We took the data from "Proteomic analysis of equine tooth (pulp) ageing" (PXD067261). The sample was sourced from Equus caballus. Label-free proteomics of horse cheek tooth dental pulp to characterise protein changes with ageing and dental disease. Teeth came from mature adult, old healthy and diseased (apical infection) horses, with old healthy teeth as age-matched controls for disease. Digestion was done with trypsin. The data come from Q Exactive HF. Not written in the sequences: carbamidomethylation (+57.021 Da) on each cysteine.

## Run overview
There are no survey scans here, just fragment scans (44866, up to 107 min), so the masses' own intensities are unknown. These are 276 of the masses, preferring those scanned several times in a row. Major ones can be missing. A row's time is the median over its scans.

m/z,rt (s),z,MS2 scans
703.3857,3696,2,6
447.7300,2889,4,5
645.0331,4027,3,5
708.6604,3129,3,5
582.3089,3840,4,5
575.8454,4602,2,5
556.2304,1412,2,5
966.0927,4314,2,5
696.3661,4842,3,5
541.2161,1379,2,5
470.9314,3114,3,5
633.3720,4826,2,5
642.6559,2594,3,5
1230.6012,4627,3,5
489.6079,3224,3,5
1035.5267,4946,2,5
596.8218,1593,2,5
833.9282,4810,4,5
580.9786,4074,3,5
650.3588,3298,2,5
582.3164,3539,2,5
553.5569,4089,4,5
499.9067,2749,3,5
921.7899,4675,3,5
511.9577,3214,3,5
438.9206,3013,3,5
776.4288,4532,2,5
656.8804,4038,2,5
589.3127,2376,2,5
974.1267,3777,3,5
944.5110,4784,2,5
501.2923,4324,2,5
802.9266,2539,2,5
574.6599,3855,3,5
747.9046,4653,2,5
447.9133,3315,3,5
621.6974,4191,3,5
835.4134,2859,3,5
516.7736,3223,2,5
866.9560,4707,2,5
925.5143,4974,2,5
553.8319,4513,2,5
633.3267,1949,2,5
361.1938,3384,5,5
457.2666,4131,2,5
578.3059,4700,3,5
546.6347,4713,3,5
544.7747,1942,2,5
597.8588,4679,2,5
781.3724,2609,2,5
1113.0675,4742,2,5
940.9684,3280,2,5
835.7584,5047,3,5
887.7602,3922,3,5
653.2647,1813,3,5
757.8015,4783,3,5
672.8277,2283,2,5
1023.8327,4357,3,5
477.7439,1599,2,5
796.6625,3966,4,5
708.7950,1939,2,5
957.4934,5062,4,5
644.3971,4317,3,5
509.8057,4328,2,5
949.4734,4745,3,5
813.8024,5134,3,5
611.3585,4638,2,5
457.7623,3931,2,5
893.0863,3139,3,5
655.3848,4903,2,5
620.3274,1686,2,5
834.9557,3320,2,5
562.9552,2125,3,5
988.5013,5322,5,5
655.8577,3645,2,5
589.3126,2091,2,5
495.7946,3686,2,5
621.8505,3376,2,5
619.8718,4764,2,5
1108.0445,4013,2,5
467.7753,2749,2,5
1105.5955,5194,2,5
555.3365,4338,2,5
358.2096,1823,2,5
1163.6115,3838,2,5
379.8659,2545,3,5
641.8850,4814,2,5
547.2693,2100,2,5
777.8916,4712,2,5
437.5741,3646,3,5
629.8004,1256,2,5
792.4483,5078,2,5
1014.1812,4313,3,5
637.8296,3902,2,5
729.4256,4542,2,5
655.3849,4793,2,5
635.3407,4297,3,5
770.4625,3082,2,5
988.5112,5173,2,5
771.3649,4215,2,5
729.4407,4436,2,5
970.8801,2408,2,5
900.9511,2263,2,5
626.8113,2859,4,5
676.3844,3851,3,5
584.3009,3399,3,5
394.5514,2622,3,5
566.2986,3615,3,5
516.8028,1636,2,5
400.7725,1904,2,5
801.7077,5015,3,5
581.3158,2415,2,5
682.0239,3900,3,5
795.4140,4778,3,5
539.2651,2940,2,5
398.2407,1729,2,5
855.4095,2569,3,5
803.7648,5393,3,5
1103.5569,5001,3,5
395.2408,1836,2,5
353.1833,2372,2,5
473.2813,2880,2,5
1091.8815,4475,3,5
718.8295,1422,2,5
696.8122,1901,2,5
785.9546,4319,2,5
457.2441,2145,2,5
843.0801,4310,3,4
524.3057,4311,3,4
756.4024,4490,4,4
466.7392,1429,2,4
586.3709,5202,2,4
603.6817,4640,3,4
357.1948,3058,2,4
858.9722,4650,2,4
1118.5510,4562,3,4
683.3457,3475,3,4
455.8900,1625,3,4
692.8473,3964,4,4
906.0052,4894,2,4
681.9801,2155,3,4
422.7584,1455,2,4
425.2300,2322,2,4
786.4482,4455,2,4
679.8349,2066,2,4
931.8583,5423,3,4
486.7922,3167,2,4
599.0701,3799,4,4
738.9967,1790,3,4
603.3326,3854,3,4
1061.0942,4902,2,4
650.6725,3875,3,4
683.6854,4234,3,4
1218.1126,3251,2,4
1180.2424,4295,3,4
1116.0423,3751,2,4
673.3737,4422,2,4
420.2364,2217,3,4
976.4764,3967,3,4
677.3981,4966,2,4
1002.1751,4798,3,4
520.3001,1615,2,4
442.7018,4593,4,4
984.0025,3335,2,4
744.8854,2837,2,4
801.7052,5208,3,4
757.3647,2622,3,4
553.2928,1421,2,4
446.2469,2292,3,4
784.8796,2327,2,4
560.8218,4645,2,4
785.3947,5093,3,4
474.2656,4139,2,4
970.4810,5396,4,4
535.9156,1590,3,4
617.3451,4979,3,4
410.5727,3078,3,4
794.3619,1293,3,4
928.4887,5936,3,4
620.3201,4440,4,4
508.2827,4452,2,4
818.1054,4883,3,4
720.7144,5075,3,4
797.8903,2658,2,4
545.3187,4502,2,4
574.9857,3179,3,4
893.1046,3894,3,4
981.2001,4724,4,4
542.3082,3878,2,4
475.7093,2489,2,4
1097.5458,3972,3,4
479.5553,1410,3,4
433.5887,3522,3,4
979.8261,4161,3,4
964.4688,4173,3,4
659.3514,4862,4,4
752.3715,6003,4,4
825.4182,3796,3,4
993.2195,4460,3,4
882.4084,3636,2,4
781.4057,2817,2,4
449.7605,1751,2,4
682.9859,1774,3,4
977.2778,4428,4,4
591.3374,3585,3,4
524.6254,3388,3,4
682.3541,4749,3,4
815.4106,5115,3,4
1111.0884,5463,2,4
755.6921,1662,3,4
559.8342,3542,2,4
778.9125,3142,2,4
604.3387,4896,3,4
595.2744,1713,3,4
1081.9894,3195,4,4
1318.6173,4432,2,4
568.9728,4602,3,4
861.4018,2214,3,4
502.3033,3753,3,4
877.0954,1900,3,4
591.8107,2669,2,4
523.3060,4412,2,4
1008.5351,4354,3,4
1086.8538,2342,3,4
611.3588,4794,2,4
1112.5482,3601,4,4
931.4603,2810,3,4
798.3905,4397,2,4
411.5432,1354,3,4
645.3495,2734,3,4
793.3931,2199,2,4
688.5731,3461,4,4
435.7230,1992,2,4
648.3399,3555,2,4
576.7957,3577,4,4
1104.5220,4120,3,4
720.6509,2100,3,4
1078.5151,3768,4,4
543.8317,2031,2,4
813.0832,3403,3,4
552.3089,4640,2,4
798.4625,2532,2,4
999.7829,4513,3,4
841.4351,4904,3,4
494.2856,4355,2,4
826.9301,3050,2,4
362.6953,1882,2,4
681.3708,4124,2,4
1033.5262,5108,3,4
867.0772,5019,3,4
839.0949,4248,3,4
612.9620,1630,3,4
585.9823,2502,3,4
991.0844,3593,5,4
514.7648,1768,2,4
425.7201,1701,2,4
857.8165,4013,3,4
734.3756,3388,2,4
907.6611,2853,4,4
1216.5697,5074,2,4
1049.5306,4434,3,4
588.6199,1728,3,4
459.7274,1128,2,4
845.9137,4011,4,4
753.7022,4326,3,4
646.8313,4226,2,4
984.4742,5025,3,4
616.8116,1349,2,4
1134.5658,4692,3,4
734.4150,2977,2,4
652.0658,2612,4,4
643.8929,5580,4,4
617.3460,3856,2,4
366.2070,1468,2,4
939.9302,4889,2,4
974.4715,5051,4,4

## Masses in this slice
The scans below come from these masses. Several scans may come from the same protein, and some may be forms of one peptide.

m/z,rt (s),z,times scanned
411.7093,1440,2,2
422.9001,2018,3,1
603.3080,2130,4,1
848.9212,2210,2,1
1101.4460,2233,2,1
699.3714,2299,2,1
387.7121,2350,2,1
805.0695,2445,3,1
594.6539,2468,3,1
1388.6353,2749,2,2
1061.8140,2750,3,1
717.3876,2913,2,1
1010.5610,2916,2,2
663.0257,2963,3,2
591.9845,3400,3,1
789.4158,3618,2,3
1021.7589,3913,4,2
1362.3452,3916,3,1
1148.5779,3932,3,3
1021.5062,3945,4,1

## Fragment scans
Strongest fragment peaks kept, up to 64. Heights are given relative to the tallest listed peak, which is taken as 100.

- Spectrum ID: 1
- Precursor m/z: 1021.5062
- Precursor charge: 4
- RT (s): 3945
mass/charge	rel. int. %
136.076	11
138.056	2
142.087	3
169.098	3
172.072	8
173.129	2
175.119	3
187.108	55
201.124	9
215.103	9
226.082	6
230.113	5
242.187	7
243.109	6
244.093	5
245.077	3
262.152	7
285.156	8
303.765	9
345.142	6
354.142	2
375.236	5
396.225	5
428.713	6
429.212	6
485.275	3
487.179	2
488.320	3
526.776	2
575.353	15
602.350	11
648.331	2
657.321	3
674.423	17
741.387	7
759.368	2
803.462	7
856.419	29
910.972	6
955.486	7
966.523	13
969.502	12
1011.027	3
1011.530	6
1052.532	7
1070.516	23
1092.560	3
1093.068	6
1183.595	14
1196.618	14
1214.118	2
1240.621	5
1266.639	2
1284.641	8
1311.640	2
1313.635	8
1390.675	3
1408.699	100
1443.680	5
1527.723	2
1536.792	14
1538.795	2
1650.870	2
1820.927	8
Annotated peaks: 175.12 [y1 +R] | 262.15 [y2 +S] | 375.24 [y3 +I] | 488.32 [y4 +L] | 575.35 [y5 +S] | 674.42 [y6 +V] | 803.46 [y7 +E] | 966.52 [y8 +Y] | 1196.62 [y10 +TE] | 1311.64 [y11 +D] | 1408.70 [y12 +P] | 1536.79 [y13 +K] | 1820.93 [y16 +GNL] | 910.97 [y16^2] | 1011.03 [y18^2 +SI] | 1092.56 [y19^2 +Y] | 215.10 [b2 +DV] | 955.49 [b9] | 1070.52 [b10 +D] | 1183.60 [b11 +L] | 1284.64 [b12 +T] | 1527.72 [b14 +QD] | 1443.68 [b26^2] | 1390.68 [y12-H2O] | 1266.64 [b12-H2O] | 187.11 [a2] | 172.07 [GN internal] | 173.13 [SI-CO internal] | 201.12 [SI internal] | 230.11 [TQ internal] | 242.19 [LK internal] | 243.11 [NQ internal] | 244.09 [QD internal] | 245.08 [DE internal] | 285.16 [IGN internal] | 345.14 [TQD internal] | 487.18 [QDEN internal] | 136.08 [immonium Y] | 1011.53 [y18^2 M+1] | 1093.07 [y19^2 M+1]
Top hit: DVPGDRTTIDLTQDENQYSIGNLKPDTEYEVSLISR selected as M+1, 0.90 / DVPGDRTTIDLTQDEN(+0.98)QYSIGNLKPDTEYEVSLISR, 0.05
Either deamidation, or the instrument picked a heavier isotope.
From: Tenascin (TNC, A0A3Q2HD92)

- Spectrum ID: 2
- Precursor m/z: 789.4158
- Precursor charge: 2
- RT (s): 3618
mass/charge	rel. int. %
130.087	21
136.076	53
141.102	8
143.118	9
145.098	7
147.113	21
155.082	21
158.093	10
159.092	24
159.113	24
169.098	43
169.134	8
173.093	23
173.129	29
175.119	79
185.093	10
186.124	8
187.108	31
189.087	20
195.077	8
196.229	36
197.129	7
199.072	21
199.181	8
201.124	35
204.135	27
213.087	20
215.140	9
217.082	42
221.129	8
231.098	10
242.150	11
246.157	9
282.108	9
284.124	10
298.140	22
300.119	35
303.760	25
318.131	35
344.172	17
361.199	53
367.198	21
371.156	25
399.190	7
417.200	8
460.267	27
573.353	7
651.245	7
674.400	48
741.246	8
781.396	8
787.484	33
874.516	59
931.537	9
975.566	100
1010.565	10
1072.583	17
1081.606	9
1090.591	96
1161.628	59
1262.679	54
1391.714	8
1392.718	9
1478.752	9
Annotated peaks: 175.12 [y1 +R] | 361.20 [y2 +W] | 460.27 [y3 +V] | 573.35 [y4 +L] | 674.40 [y5 +T] | 787.48 [y6 +L] | 874.52 [y7 +S] | 975.57 [y8 +T] | 1090.59 [y9 +D] | 1161.63 [y10 +A] | 1262.68 [y11 +T] | 1391.71 [y12 +E] | 1478.75 [y13 +S] | 187.11 [b2 +VS] | 417.20 [b4 +ET] | 158.09 [y1-NH3] | 344.17 [y2-NH3] | 1072.58 [y9-H2O] | 169.10 [b2-H2O] | 298.14 [b3-H2O] | 399.19 [b4-H2O] | 159.11 [a2] | 145.10 [TA-CO internal] | 155.08 [TA-H2O internal] | 173.09 [TA internal] | 173.13 [SL-CO internal] | 189.09 [TS internal] | 197.13 [LT-H2O internal] | 199.07 [SE-H2O internal] | 201.12 [SL internal] | 213.09 [ET-H2O internal] | 215.14 [LT internal] | 217.08 [SE internal] | 231.10 [ET internal] | 300.12 [SET-H2O internal] | 318.13 [SET internal] | 159.09 [immonium W] | 1392.72 [y12 M+1]
Top hit: VSETADTSLTLVWR, 0.99
From: Tenascin (TNC, A0A3Q2HD92)

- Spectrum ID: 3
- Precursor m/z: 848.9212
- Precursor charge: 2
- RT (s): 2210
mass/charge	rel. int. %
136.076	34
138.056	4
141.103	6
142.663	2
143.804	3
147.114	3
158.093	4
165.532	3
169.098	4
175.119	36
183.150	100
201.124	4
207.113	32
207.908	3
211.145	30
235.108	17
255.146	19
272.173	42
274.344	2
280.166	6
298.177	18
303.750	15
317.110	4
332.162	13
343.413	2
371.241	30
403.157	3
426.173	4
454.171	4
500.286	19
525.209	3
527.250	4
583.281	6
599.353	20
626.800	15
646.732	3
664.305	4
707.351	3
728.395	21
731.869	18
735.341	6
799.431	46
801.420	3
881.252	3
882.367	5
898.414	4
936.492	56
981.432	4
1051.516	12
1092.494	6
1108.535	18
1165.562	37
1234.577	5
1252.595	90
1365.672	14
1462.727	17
Annotated peaks: 175.12 [y1 +R] | 272.17 [y2 +P] | 371.24 [y3 +V] | 500.29 [y4 +E] | 599.35 [y5 +V] | 728.40 [y6 +E] | 799.43 [y7 +A] | 936.49 [y8 +H] | 1051.52 [y9 +D] | 1108.54 [y10 +G] | 1165.56 [y11 +G] | 583.28 [y11^2] | 1252.60 [y12 +S] | 626.80 [y12^2] | 1365.67 [y13 +I] | 1462.73 [y14 +P] | 731.87 [y14^2] | 235.11 [b2 +YA] | 332.16 [b3 +P] | 898.41 [b9] | 158.09 [y1-NH3] | 255.15 [y2-NH3] | 1234.58 [y12-H2O] | 207.11 [a2] | 141.10 [AP-CO internal] | 169.10 [AP internal] | 183.15 [PI-CO internal] | 201.12 [IS internal] | 211.15 [PI internal] | 280.17 [PIS-H2O internal] | 298.18 [PIS internal] | 317.11 [SGGD internal] | 527.25 [PISGGD internal] | 136.08 [immonium Y]
Top hit: YAPISGGDHAEVEVPR, 0.99
From: Tenascin (TNC, A0A3Q2HD92)

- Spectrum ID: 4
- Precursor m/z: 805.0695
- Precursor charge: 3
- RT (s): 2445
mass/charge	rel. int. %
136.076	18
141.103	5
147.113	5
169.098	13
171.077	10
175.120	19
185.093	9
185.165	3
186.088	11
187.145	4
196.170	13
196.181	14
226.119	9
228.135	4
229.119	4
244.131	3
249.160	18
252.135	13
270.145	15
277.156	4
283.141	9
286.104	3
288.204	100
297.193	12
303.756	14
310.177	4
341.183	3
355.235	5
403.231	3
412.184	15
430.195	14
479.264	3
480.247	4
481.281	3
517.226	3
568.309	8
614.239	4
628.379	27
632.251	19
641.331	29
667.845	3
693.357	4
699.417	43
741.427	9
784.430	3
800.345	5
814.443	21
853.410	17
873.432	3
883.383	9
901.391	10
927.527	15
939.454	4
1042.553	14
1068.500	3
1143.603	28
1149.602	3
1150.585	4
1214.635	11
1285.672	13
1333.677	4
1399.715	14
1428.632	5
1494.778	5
Annotated peaks: 175.12 [y1 +R] | 288.20 [y2 +L] | 403.23 [y3 +D] | 628.38 [y5 +PK] | 699.42 [y6 +A] | 814.44 [y7 +D] | 927.53 [y8 +L] | 1042.55 [y9 +D] | 1143.60 [y10 +T] | 1214.64 [y11 +A] | 1285.67 [y12 +A] | 1399.72 [y13 +N] | 430.20 [b4] | 517.23 [b5 +S] | 632.25 [b6 +D] | 800.35 [b8 +PA] | 901.39 [b9 +T] | 283.14 [b3-H2O] | 412.18 [b4-H2O] | 614.24 [b6-H2O] | 883.38 [b9-H2O] | 141.10 [PA-CO internal] | 169.10 [PA internal] | 186.09 [NA internal] | 228.14 [IN internal] | 229.12 [DL internal] | 244.13 [DK internal] | 252.14 [PAT-H2O internal] | 270.15 [PAT internal] | 297.19 [APK internal] | 341.18 [PKD internal] | 568.31 [PATINA internal]
Top hit: GDKESDPATINAATDLDAPKDLR, 0.99
From: Tenascin (TNC, A0A3Q2HD92)

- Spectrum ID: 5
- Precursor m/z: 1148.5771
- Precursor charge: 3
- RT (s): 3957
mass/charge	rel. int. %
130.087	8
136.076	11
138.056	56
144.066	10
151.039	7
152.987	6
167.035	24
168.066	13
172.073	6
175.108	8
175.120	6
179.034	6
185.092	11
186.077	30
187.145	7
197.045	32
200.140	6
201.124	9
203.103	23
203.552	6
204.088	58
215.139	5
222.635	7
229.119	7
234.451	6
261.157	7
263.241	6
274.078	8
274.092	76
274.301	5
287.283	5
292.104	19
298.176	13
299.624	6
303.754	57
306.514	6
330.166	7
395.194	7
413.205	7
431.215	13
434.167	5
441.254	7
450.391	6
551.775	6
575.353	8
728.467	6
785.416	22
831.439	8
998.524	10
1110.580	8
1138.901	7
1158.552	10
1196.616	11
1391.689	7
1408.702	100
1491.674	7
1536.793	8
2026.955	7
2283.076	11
Annotated peaks: 175.12 [y1 +R] | 575.35 [y5] | 1196.62 [y10] | 1408.70 [y12 +PD] | 1536.79 [y13 +K] | 203.10 [b2 +TT] | 431.22 [b4 +ID] | 185.09 [b2-H2O] | 298.18 [b3-H2O] | 413.21 [b4-H2O] | 1491.67 [b13-H2O] | 175.11 [a2] | 330.17 [TID internal] | 136.08 [immonium Y]
Top hit: TTIDLTQDENQYSIGNLKPDTEYEVSLISR selected as M+1, 0.55 / anything else, 0.45
From: Tenascin (TNC, A0A3Q2HD92), if the peptide is right

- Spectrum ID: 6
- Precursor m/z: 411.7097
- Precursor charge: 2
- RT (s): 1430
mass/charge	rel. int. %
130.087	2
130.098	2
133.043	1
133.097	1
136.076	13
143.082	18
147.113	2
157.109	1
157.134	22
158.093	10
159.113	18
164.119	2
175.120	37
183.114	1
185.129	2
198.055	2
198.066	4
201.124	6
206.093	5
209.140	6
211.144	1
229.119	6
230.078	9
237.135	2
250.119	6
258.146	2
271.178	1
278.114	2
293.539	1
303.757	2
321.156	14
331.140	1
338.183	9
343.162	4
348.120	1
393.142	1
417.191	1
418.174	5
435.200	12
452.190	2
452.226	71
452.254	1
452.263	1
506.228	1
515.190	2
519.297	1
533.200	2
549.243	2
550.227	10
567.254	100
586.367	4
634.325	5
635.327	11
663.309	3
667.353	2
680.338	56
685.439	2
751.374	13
Annotated peaks: 175.12 [y1 +R] | 338.18 [y2 +Y] | 452.23 [y3 +N] | 567.25 [y4 +D] | 680.34 [y5 +I] | 751.37 [y6 +A] | 143.08 [b2 +AA] | 157.11 [y1-H2O] | 158.09 [y1-NH3] | 321.16 [y2-NH3] | 435.20 [y3-NH3] | 549.24 [y4-H2O] | 550.23 [y4-NH3] | 663.31 [y5-NH3] | 157.13 [AI-CO internal] | 185.13 [AI internal] | 201.12 [ID-CO internal] | 229.12 [ID internal] | 230.08 [DN internal] | 250.12 [NY-CO internal] | 278.11 [NY internal] | 343.16 [IDN internal] | 393.14 [DNY internal] | 506.23 [IDNY internal] | 136.08 [immonium Y]
Top hit: AAIDNYR, 0.99
From: Tenascin (TNC, A0A3Q2HD92)

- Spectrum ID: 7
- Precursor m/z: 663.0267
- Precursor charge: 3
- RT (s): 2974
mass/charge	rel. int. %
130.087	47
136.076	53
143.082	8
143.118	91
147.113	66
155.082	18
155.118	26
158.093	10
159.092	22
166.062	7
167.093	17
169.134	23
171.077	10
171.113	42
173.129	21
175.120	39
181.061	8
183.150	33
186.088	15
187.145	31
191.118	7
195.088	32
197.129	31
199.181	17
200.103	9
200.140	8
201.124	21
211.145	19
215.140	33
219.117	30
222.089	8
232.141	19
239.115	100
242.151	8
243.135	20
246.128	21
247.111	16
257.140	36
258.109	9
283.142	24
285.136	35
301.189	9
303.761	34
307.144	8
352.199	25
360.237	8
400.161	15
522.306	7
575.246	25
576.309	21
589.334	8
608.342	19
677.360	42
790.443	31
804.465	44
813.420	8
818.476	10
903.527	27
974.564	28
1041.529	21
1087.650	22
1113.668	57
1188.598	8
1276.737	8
Annotated peaks: 175.12 [y1 +R] | 232.14 [y2 +G] | 360.24 [y3 +K] | 576.31 [y5 +SE] | 677.36 [y6 +T] | 790.44 [y7 +L] | 903.53 [y8 +L] | 1113.67 [y10 +PI] | 1276.74 [y11 +Y] | 171.11 [b2 +GL] | 158.09 [y1-NH3] | 143.12 [a2] | 283.14 [PGQ internal] | 575.25 [PGQEY internal] | 136.08 [immonium Y]
Top hit: GLEPGQEYPILLTSEKGR, 0.99
From: Tenascin (TNC, A0A3Q2HD92)
Looks chimeric with: THLGLPVFNTVK, charge 2, m/z 663.39; its peaks: 147.11 [y1] | 239.12 [b2] | 352.20 [b3] | 522.31 [b5] | 608.34 [y5] | 804.47 [y7] | 974.56 [y9] | 1087.65 [y10]

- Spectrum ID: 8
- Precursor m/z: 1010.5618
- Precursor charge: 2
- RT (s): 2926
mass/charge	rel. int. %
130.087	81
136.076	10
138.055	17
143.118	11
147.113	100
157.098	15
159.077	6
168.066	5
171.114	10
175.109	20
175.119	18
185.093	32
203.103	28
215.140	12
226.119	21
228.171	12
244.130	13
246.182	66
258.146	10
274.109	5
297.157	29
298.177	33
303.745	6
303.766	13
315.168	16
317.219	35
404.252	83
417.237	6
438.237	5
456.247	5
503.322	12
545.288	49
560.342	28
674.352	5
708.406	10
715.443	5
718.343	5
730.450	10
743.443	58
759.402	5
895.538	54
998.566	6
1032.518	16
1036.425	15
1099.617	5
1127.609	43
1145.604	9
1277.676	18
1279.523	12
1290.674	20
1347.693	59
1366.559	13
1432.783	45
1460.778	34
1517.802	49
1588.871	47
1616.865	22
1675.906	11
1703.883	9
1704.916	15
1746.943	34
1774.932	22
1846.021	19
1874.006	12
Annotated peaks: 147.11 [y1 +K] | 246.18 [y2 +V] | 317.22 [y3 +A] | 404.25 [y4 +S] | 503.32 [y5 +V] | 560.34 [y6 +G] | 730.45 [y8 +GI] | 1277.68 [y13] | 203.10 [b2 +TT] | 417.24 [b4 +LT] | 743.44 [b7 +GLR] | 998.57 [b10 +PGT] | 1127.61 [b11 +E] | 1290.67 [b12 +Y] | 1347.69 [b13 +G] | 674.35 [b13^2] | 1460.78 [b14 +I] | 1517.80 [b15 +G] | 759.40 [b15^2] | 1616.87 [b16 +V] | 1774.93 [b18 +SA] | 1874.01 [b19 +V] | 130.09 [y1-NH3] | 228.17 [y2-H2O] | 185.09 [b2-H2O] | 298.18 [b3-H2O] | 456.25 [b5-H2O] | 175.11 [a2] | 715.44 [a7] | 1099.62 [a11] | 1432.78 [a14] | 1588.87 [a16] | 1746.94 [a18] | 1846.02 [a19] | 143.12 [GL-CO internal] | 157.10 [GV internal] | 159.08 [TG internal] | 171.11 [GL internal] | 215.14 [TL internal] | 226.12 [GVS-H2O internal] | 244.13 [GVS internal] | 258.15 [VSA internal] | 315.17 [GVSA internal] | 136.08 [immonium Y]
Top hit: TTLTGLRPGTEYGIGVSAVK, 0.99
From: Tenascin (TNC, A0A3Q2HD92)

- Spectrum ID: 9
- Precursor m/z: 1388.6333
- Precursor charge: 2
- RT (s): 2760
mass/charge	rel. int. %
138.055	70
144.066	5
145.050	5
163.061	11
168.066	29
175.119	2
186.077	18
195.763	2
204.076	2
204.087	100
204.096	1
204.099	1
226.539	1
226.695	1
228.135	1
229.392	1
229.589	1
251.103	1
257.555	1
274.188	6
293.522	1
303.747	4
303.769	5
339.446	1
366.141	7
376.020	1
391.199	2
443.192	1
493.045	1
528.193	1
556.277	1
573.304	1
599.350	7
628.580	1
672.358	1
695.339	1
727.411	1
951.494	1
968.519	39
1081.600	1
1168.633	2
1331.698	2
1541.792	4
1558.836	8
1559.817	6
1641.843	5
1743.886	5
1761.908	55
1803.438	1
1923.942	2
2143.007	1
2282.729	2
Annotated peaks: 175.12 [y1 +R] | 274.19 [y2 +V] | 599.35 [y5 +PVE] | 727.41 [y6 +Q] | 968.52 [y9 +PSG] | 1081.60 [y10 +L] | 1168.63 [y11 +S] | 1331.70 [y12 +Y] | 228.14 [b2 +LN] | 391.20 [b3 +Y] | 951.49 [y9-NH3] | 573.30 [b5-H2O] | 138.06 [ox HexNAc fragment] | 144.07 [ox HexNAc fragment] | 168.07 [ox HexNAc-2H2O] | 186.08 [ox HexNAc-H2O] | 204.09 [ox HexNAc] | 366.14 [ox HexHexNAc] | 528.19 [ox Hex2HexNAc] | 1558.84 [Y0] | 1761.91 [Y1] | 251.10 [YS internal]
Top hit: LN(+1216.42)YSLPSGQPVEVR selected as M+1, 0.90
From: Tenascin (TNC, A0A3Q2HD92)

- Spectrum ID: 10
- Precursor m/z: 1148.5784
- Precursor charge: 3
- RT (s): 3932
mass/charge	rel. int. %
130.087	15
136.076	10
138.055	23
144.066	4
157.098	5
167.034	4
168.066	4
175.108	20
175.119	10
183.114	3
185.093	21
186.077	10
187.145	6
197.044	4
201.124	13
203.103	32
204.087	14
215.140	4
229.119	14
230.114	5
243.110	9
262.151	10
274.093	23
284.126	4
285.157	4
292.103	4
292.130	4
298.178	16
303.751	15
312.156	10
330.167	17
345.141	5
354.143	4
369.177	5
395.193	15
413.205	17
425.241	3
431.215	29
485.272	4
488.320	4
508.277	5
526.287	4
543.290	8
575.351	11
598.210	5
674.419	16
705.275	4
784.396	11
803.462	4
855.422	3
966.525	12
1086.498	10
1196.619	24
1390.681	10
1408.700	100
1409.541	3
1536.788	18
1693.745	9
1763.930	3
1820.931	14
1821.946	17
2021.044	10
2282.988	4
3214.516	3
Annotated peaks: 175.12 [y1 +R] | 262.15 [y2 +S] | 488.32 [y4 +LI] | 575.35 [y5 +S] | 674.42 [y6 +V] | 803.46 [y7 +E] | 966.53 [y8 +Y] | 1196.62 [y10 +TE] | 1408.70 [y12 +PD] | 1536.79 [y13 +K] | 1763.93 [y15 +NL] | 1820.93 [y16 +G] | 2021.04 [y18 +SI] | 203.10 [b2 +TT] | 431.22 [b4 +ID] | 1390.68 [y12-H2O] | 185.09 [b2-H2O] | 298.18 [b3-H2O] | 413.21 [b4-H2O] | 526.29 [b5-H2O] | 175.11 [a2] | 183.11 [SI-H2O internal] | 187.15 [TI-CO internal] | 201.12 [SI internal] | 215.14 [TI internal] | 229.12 [ID internal] | 230.11 [TQ internal] | 243.11 [NQ internal] | 285.16 [IGN internal] | 292.13 [QY internal] | 312.16 [TID-H2O internal] | 330.17 [TID internal] | 345.14 [TQD internal] | 136.08 [immonium Y] | 1821.95 [y16 M+1]
Top hit: TTIDLTQDENQYSIGNLKPDTEYEVSLISR selected as M+1, 0.95
From: Tenascin (TNC, A0A3Q2HD92)

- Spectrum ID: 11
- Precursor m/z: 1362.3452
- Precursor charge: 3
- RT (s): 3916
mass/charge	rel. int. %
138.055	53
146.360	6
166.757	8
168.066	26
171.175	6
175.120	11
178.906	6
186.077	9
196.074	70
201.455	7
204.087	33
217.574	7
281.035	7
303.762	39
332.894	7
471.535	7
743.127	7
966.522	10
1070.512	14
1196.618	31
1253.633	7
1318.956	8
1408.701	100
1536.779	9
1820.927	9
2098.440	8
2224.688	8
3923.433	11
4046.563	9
Annotated peaks: 175.12 [y1 +R] | 966.52 [y8] | 1196.62 [y10 +TE] | 1408.70 [y12 +PD] | 1536.78 [y13 +K] | 1820.93 [y16 +GNL] | 1070.51 [b10]
Top hit: DVPGDRTTIDLTQDENQYSIGNLKPDTEYEVSLISR selected as M+3, 0.55 / anything else, 0.45
From: Tenascin (TNC, A0A3Q2HD92), if the peptide is right

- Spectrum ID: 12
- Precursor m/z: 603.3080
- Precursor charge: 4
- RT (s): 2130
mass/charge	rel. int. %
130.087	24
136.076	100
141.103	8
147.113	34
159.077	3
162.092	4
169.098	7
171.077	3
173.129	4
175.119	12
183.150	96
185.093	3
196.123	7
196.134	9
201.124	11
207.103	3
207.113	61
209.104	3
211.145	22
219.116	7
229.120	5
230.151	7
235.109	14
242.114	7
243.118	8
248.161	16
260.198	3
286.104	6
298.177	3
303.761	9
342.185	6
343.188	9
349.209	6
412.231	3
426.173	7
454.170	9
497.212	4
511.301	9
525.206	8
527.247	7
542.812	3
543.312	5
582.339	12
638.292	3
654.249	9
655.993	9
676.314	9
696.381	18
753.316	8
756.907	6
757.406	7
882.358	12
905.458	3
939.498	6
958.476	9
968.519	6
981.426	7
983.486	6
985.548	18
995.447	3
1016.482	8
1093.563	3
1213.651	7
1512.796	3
Compared with scan 3, the neutral mass is about 713.38 Da heavier. The peaks in common include that scan's b2. Shifted by that mass, divided by the ion's charge: scan 3's y2 to 985.55 (y9 here), y4 to 1213.65 (y11 here), y7 to 1512.80 (y14 here), y12^2 to 983.49 (y19^2 here).
Annotated peaks: 147.11 [y1 +K] | 248.16 [y2 +T] | 349.21 [y3 +T] | 985.55 [y9] | 542.81 [y10^2 +V] | 1213.65 [y11 +E] | 1512.80 [y14 +AEV] | 756.91 [y14^2] | 983.49 [y19^2] | 655.99 [y19^3] | 235.11 [b2 +YA] | 130.09 [y1-NH3] | 230.15 [y2-H2O] | 968.52 [y9-NH3] | 207.11 [a2] | 141.10 [AP-CO internal] | 169.10 [AP internal] | 173.13 [IS-CO internal] | 183.15 [PI-CO internal] | 185.09 [SP internal] | 201.12 [IS internal] | 209.10 [HA internal] | 211.15 [PI internal] | 229.12 [EV internal] | 298.18 [PIS internal] | 527.25 [PISGGD internal] | 136.08 [immonium Y] | 757.41 [y14^2 M+1]
Top hit: YAPISGGDHAEVEVPRSPQATTK, 0.90
From: Tenascin (TNC, A0A3Q2HD92)

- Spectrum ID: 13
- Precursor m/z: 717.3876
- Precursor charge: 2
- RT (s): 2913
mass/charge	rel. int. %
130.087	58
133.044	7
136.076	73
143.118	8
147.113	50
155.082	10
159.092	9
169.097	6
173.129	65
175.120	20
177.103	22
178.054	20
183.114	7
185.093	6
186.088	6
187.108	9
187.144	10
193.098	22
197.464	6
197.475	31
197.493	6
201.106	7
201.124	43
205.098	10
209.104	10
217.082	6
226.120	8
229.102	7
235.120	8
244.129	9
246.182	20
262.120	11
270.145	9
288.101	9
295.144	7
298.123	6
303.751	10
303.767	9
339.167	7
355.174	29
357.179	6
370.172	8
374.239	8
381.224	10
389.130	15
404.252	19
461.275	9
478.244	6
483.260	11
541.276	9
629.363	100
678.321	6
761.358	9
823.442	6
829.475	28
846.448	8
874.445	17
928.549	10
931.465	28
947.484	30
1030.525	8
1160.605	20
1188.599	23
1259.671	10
Against scan 8, the neutral mass is about 586.35 Da lighter. Shared peaks include that scan's y1, y2 and y4. Shifted by that mass: scan 8's b13 to 761.36 (b7 here), b14 to 874.45 (b8 here), b15 to 931.47 (b9 here), b16 to 1030.53 (b10 here), b18 to 1188.60 (b12 here).
Annotated peaks: 147.11 [y1 +K] | 246.18 [y2 +V] | 404.25 [y4 +SA] | 541.28 [b5] | 761.36 [b7 +YG] | 874.45 [b8 +I] | 931.47 [b9 +G] | 1030.53 [b10 +V] | 1188.60 [b12 +SA] | 130.09 [y1-NH3] | 1259.67 [y13-H2O] | 846.45 [a8] | 1160.61 [a12] | 226.12 [GVS-H2O internal] | 244.13 [GVS internal] | 136.08 [immonium Y]
Top hit: RPGTEYGIGVSAVK, 0.90
From: Tenascin (TNC, A0A3Q2HD92)

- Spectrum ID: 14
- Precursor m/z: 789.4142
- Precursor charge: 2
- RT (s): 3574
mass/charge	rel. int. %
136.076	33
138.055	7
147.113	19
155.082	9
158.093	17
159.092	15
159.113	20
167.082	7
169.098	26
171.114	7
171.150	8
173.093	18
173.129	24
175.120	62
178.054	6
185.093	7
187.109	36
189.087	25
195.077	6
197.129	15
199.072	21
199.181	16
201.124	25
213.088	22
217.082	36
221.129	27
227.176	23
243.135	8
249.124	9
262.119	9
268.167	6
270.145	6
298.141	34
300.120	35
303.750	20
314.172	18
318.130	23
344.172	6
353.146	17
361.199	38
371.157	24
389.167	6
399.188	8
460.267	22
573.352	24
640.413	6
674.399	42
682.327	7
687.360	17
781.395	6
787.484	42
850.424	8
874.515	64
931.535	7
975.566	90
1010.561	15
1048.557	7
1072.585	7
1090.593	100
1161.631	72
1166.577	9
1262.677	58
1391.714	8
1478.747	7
The same precursor as scan 2. Shared peaks include scan 2's y6, y7, y8, y9, y10, y11, y12 and y13.
Annotated peaks: 175.12 [y1 +R] | 361.20 [y2 +W] | 460.27 [y3 +V] | 573.35 [y4 +L] | 674.40 [y5 +T] | 787.48 [y6 +L] | 874.52 [y7 +S] | 975.57 [y8 +T] | 1090.59 [y9 +D] | 1161.63 [y10 +A] | 1262.68 [y11 +T] | 1391.71 [y12 +E] | 1478.75 [y13 +S] | 187.11 [b2 +VS] | 158.09 [y1-NH3] | 344.17 [y2-NH3] | 1072.59 [y9-H2O] | 687.36 [y12-H2O^2] | 169.10 [b2-H2O] | 298.14 [b3-H2O] | 399.19 [b4-H2O] | 159.11 [a2] | 155.08 [TA-H2O internal] | 173.09 [TA internal] | 173.13 [SL-CO internal] | 189.09 [TS internal] | 199.07 [SE-H2O internal] | 201.12 [SL internal] | 217.08 [SE internal] | 300.12 [SET-H2O internal] | 318.13 [SET internal] | 389.17 [SETA internal] | 159.09 [immonium W]
Top hit: VSETADTSLTLVWR, 0.99
From: Tenascin (TNC, A0A3Q2HD92)

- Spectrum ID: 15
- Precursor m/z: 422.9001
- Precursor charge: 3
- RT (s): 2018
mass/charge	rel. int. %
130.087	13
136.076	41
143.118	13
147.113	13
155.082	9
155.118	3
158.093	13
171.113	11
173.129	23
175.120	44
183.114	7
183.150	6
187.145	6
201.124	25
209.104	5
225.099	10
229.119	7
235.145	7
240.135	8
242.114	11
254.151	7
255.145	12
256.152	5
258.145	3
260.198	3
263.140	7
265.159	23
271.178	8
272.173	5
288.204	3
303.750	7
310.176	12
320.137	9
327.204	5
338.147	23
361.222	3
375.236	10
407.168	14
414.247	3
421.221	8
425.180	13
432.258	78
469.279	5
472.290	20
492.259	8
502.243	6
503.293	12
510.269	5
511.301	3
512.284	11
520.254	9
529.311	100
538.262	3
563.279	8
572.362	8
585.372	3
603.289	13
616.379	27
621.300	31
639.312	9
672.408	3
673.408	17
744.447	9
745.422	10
Annotated peaks: 175.12 [y1 +R] | 288.20 [y2 +L] | 375.24 [y3 +S] | 432.26 [y4 +G] | 529.31 [y5 +P] | 265.16 [y5^2] | 338.15 [b3 +EAH] | 425.18 [b4 +S] | 538.26 [b5 +L] | 639.31 [b6 +T] | 158.09 [y1-NH3] | 271.18 [y2-NH3] | 414.25 [y4-H2O] | 511.30 [y5-H2O] | 512.28 [y5-NH3] | 256.15 [y5-H2O^2] | 320.14 [b3-H2O] | 407.17 [b4-H2O] | 520.25 [b5-H2O] | 621.30 [b6-H2O] | 510.27 [a5] | 155.08 [PG internal] | 173.13 [SL-CO internal] | 183.11 [SL-H2O internal] | 201.12 [SL internal] | 209.10 [AH internal] | 225.10 [HS internal] | 240.14 [GSL-H2O internal] | 242.11 [PGS internal] | 254.15 [VPG internal] | 258.15 [GSL internal]
Top hit: EAHSLTVPGSLR, 0.99
From: Tenascin (TNC, A0A3Q2HD92)

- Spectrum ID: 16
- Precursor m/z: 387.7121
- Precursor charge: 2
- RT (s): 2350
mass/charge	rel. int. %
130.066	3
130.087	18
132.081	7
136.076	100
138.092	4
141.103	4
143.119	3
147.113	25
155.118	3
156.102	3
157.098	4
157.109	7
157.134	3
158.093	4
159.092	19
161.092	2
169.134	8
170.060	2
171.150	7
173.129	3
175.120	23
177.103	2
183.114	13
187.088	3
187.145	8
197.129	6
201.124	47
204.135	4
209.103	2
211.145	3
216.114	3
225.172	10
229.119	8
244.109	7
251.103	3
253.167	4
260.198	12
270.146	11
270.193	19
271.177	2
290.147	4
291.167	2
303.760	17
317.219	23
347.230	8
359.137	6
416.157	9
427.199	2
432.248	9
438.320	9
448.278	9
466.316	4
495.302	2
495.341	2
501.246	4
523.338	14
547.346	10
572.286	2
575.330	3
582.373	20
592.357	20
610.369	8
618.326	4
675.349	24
Annotated peaks: 147.11 [y1 +K] | 260.20 [y2 +L] | 317.22 [y3 +G] | 432.25 [y4 +D] | 618.33 [y5 +W] | 675.35 [y6 +G] | 157.10 [b2 +VG] | 130.09 [y1-NH3] | 359.14 [GWD internal] | 416.16 [GWDG internal] | 159.09 [immonium W]
Top hit: VGWDGLK, 0.99
From: Tenascin (TNC, A0A3Q2HD92)

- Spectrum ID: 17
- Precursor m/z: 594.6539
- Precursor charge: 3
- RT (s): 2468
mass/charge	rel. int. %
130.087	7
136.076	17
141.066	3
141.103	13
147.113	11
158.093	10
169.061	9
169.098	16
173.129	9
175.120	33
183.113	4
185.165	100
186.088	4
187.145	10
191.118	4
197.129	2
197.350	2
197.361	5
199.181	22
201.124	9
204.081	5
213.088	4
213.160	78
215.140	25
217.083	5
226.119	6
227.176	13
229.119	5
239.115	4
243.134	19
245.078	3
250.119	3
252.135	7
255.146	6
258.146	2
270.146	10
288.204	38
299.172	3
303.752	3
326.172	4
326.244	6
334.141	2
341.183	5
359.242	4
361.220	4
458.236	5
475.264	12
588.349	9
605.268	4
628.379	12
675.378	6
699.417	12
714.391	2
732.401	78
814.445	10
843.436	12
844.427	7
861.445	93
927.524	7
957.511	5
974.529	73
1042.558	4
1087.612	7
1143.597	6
Against scan 4, this peptide measures about 631.25 Da lighter. Shared peaks include that scan's y1, y2, y5, y6, y7, y8, y9 and y10. Shifted by that mass: that scan's b8 to 169.10 (b2 here), b9 to 270.15 (b3 here).
Annotated peaks: 175.12 [y1 +R] | 288.20 [y2 +L] | 628.38 [y5 +PKD] | 699.42 [y6 +A] | 814.45 [y7 +D] | 927.52 [y8 +L] | 1042.56 [y9 +D] | 1143.60 [y10 +T] | 169.10 [b2 +PA] | 270.15 [b3 +T] | 158.09 [y1-NH3] | 252.14 [b3-H2O] | 141.10 [a2]
Top hit: PATINAATDLDAPKDLR, 0.99
From: Tenascin (TNC, A0A3Q2HD92)

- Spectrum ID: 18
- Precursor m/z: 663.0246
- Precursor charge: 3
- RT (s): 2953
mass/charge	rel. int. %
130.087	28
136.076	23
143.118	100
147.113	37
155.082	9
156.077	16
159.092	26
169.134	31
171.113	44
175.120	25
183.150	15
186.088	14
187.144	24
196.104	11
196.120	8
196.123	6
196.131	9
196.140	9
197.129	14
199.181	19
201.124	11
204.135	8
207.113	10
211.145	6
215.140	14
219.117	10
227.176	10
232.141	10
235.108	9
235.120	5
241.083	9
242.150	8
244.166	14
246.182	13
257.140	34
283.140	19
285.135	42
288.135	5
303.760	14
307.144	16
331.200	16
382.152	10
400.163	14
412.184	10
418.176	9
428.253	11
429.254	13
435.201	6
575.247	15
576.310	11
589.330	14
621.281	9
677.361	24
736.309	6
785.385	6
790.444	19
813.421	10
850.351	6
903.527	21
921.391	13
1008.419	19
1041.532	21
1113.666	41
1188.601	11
The same precursor as scan 7 and at about the same time. Recurring here: that scan's b2, y1, y2, y5, y6, y7, y8 and y10.
Annotated peaks: 175.12 [y1 +R] | 232.14 [y2 +G] | 576.31 [y5 +SEK] | 677.36 [y6 +T] | 790.44 [y7 +L] | 903.53 [y8 +L] | 1113.67 [y10 +PI] | 171.11 [b2 +GL] | 143.12 [a2] | 283.14 [PGQ internal] | 412.18 [EPGQ internal] | 575.25 [PGQEY internal] | 136.08 [immonium Y]
Top hit: GLEPGQEYPILLTSEKGR, 0.90
From: Tenascin (TNC, A0A3Q2HD92)

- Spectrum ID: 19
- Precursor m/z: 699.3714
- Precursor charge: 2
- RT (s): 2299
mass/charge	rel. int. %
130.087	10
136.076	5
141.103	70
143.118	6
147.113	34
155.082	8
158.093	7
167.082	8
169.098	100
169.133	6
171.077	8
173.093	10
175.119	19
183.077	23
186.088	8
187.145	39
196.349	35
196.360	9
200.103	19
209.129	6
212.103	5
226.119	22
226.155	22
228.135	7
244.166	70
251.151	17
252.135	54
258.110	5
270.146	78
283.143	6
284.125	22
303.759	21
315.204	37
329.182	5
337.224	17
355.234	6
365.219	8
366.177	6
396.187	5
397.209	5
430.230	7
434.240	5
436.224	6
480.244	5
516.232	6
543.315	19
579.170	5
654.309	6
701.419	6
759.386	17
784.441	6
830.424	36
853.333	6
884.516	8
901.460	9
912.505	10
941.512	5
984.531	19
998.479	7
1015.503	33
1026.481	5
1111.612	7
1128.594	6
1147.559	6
Against scan 17, this peptide measures about 384.21 Da lighter. Recurring here: that scan's b2 and b3. Shifted by that mass: scan 17's y5 to 244.17 (y2 here), y6 to 315.20 (y3 here), y7 to 430.23 (y4 here), y8 to 543.32 (y5 here), y10 to 759.39 (y7 here).
Annotated peaks: 147.11 [y1 +K] | 244.17 [y2 +P] | 315.20 [y3 +A] | 430.23 [y4 +D] | 543.32 [y5 +L] | 759.39 [y7 +TD] | 830.42 [y8 +A] | 901.46 [y9 +A] | 1015.50 [y10 +N] | 1128.59 [y11 +I] | 169.10 [b2 +PA] | 270.15 [b3 +T] | 130.09 [y1-NH3] | 226.16 [y2-H2O] | 998.48 [y10-NH3] | 252.14 [b3-H2O] | 365.22 [b4-H2O] | 480.24 [b5-NH3] | 141.10 [a2] | 155.08 [AT-H2O internal] | 158.09 [NA-CO internal] | 173.09 [AT internal] | 186.09 [NA internal] | 228.14 [IN internal] | 284.13 [DAP internal] | 329.18 [TIN internal] | 397.21 [LDAP internal]
Top hit: PATINAATDLDAPK, 0.99
From: Tenascin (TNC, A0A3Q2HD92)

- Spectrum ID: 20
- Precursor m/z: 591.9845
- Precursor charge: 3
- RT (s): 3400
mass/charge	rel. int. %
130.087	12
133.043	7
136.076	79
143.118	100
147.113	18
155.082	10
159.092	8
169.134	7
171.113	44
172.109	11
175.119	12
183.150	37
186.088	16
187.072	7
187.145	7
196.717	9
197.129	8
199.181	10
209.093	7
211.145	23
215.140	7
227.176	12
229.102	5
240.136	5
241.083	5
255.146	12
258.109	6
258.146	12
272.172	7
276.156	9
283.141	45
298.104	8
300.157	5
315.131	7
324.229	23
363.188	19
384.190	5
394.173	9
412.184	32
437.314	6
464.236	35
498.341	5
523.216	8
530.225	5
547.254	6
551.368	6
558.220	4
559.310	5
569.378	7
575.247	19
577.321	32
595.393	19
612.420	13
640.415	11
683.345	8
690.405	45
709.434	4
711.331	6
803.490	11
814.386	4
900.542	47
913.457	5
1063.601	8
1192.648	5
Compared with scan 18, the neutral mass is about 213.12 Da lighter. The peaks in common include that scan's b2. Shifted by that mass: that scan's y5 to 363.19 (y3 here), y6 to 464.24 (y4 here), y7 to 577.32 (y5 here), y8 to 690.41 (y6 here), y10 to 900.54 (y8 here).
Annotated peaks: 147.11 [y1 +K] | 276.16 [y2 +E] | 363.19 [y3 +S] | 464.24 [y4 +T] | 577.32 [y5 +L] | 690.41 [y6 +L] | 803.49 [y7 +I] | 900.54 [y8 +P] | 1063.60 [y9 +Y] | 1192.65 [y10 +E] | 171.11 [b2 +GL] | 300.16 [b3 +E] | 711.33 [b7] | 130.09 [y1-NH3] | 258.15 [y2-H2O] | 559.31 [y5-H2O] | 143.12 [a2] | 155.08 [PG internal] | 183.15 [PI-CO internal] | 186.09 [GQ internal] | 187.15 [LT-CO internal] | 197.13 [LT-H2O internal] | 199.18 [IL-CO internal] | 211.15 [PI internal] | 215.14 [LT internal] | 227.18 [IL internal] | 258.11 [QE internal] | 283.14 [PGQ internal] | 315.13 [GQE internal] | 324.23 [PIL internal] | 412.18 [EPGQ internal] | 437.31 [PILL internal] | 575.25 [PGQEY internal] | 136.08 [immonium Y]
Top hit: GLEPGQEYPILLTSEK, 0.99
From: Tenascin (TNC, A0A3Q2HD92)

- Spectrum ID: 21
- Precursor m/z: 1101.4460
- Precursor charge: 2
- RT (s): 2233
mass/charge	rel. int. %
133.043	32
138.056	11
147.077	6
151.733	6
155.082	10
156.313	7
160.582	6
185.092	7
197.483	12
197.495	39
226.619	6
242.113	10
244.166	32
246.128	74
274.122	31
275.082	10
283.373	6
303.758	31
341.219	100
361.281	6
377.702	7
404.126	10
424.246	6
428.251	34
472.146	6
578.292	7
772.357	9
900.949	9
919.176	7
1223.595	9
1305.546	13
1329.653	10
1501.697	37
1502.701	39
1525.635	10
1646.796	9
Annotated peaks: 244.17 [y2 +PK] | 341.22 [y3 +P] | 428.25 [y4 +S] | 274.12 [b2 +CI] | 133.04 [a1] | 246.13 [a2] | 185.09 [SP internal] | 275.08 [CN internal] | 404.13 [CNE internal]
Top hit: CICNEGYTGEDCSEVSPPK, 0.90
From: Tenascin (TNC, A0A3Q2HD92)

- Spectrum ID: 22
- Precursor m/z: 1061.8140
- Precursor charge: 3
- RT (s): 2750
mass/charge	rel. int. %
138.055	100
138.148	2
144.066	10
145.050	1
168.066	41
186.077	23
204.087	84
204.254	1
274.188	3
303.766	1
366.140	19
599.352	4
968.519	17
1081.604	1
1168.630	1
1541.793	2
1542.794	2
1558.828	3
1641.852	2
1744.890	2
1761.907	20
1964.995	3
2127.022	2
Annotated peaks: 274.19 [y2 +VR] | 599.35 [y5 +PVE] | 968.52 [y9] | 1081.60 [y10 +L] | 1168.63 [y11 +S] | 138.06 [ox HexNAc fragment] | 144.07 [ox HexNAc fragment] | 168.07 [ox HexNAc-2H2O] | 186.08 [ox HexNAc-H2O] | 204.09 [ox HexNAc] | 366.14 [ox HexHexNAc] | 1558.83 [Y0] | 1761.91 [Y1] | 1965.00 [Y2] | 2127.02 [Y3]
Top hit: LN(+1622.58)YSLPSGQPVEVR selected as M+2, 0.90
From: Tenascin (TNC, A0A3Q2HD92)

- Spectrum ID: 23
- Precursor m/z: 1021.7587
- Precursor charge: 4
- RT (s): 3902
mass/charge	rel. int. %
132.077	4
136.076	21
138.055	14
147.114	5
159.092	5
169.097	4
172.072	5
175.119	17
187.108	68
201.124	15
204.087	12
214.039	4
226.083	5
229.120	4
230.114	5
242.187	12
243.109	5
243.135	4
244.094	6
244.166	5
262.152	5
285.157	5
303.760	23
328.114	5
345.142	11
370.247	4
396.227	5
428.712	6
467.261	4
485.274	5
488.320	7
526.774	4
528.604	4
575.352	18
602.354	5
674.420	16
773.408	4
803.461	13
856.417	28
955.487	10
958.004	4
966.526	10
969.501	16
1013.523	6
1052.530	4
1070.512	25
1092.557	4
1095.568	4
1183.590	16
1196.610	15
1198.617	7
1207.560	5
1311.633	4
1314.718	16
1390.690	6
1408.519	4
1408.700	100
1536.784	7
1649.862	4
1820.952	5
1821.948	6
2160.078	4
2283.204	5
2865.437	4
Annotated peaks: 175.12 [y1 +R] | 262.15 [y2 +S] | 488.32 [y4 +LI] | 575.35 [y5 +S] | 674.42 [y6 +V] | 803.46 [y7 +E] | 966.53 [y8 +Y] | 1095.57 [y9 +E] | 1196.61 [y10 +T] | 1311.63 [y11 +D] | 1408.70 [y12 +P] | 1536.78 [y13 +K] | 1649.86 [y14 +L] | 1820.95 [y16 +GN] | 1092.56 [y19^2 +YSI] | 955.49 [b9] | 1070.51 [b10 +D] | 1183.59 [b11 +L] | 1390.69 [y12-H2O] | 187.11 [a2] | 172.07 [GN internal] | 201.12 [SI internal] | 229.12 [ID internal] | 230.11 [TQ internal] | 242.19 [LK internal] | 243.11 [NQ internal] | 244.09 [QD internal] | 285.16 [IGN internal] | 345.14 [TQD internal] | 136.08 [immonium Y] | 1821.95 [y16 M+1]
Top hit: DVPGDRTTIDLTQDENQYSIGNLKPDTEYEVSLISR selected as M+2, 0.95
From: Tenascin (TNC, A0A3Q2HD92)

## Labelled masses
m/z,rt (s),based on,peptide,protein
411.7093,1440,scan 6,AAIDNYR,TNC
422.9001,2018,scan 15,EAHSLTVPGSLR,TNC
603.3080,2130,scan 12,YAPISGGDHAEVEVPRSPQATTK,TNC
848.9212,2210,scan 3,YAPISGGDHAEVEVPR,TNC
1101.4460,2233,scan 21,CICNEGYTGEDCSEVSPPK,TNC
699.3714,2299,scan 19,PATINAATDLDAPK,TNC
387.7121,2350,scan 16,VGWDGLK,TNC
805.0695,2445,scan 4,GDKESDPATINAATDLDAPKDLR,TNC
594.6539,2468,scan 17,PATINAATDLDAPKDLR,TNC
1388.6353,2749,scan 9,LN(+1216.42)YSLPSGQPVEVR selected as M+1,TNC
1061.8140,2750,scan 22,LN(+1622.58)YSLPSGQPVEVR selected as M+2,TNC
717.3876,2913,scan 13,RPGTEYGIGVSAVK,TNC
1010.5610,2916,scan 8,TTLTGLRPGTEYGIGVSAVK,TNC
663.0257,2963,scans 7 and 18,GLEPGQEYPILLTSEKGR,TNC
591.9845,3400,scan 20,GLEPGQEYPILLTSEK,TNC
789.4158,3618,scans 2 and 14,VSETADTSLTLVWR,TNC
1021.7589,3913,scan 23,DVPGDRTTIDLTQDENQYSIGNLKPDTEYEVSLISR selected as M+2,TNC
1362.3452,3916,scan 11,DVPGDRTTIDLTQDENQYSIGNLKPDTEYEVSLISR selected as M+3 (uncertain),"TNC, if the peptide is right"
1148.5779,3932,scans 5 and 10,TTIDLTQDENQYSIGNLKPDTEYEVSLISR selected as M+1,TNC
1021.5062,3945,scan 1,DVPGDRTTIDLTQDENQYSIGNLKPDTEYEVSLISR selected as M+1,TNC

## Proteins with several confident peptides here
- Scans 1, 2, 3, 4, 6, 7, 8, 9, 10, 12, 13, 14, 15, 16, 17, 18, 19, 20, 21, 22 and 23: 17 peptides of Tenascin (TNC, A0A3Q2HD92). These scans cover residues 609-627, 841-876, 918-924, 927-1006, 1017-1030, 1042-1059, 1085-1091 and 1298-1309 of its 2384 residues. Scans 5 and 11 may belong here too.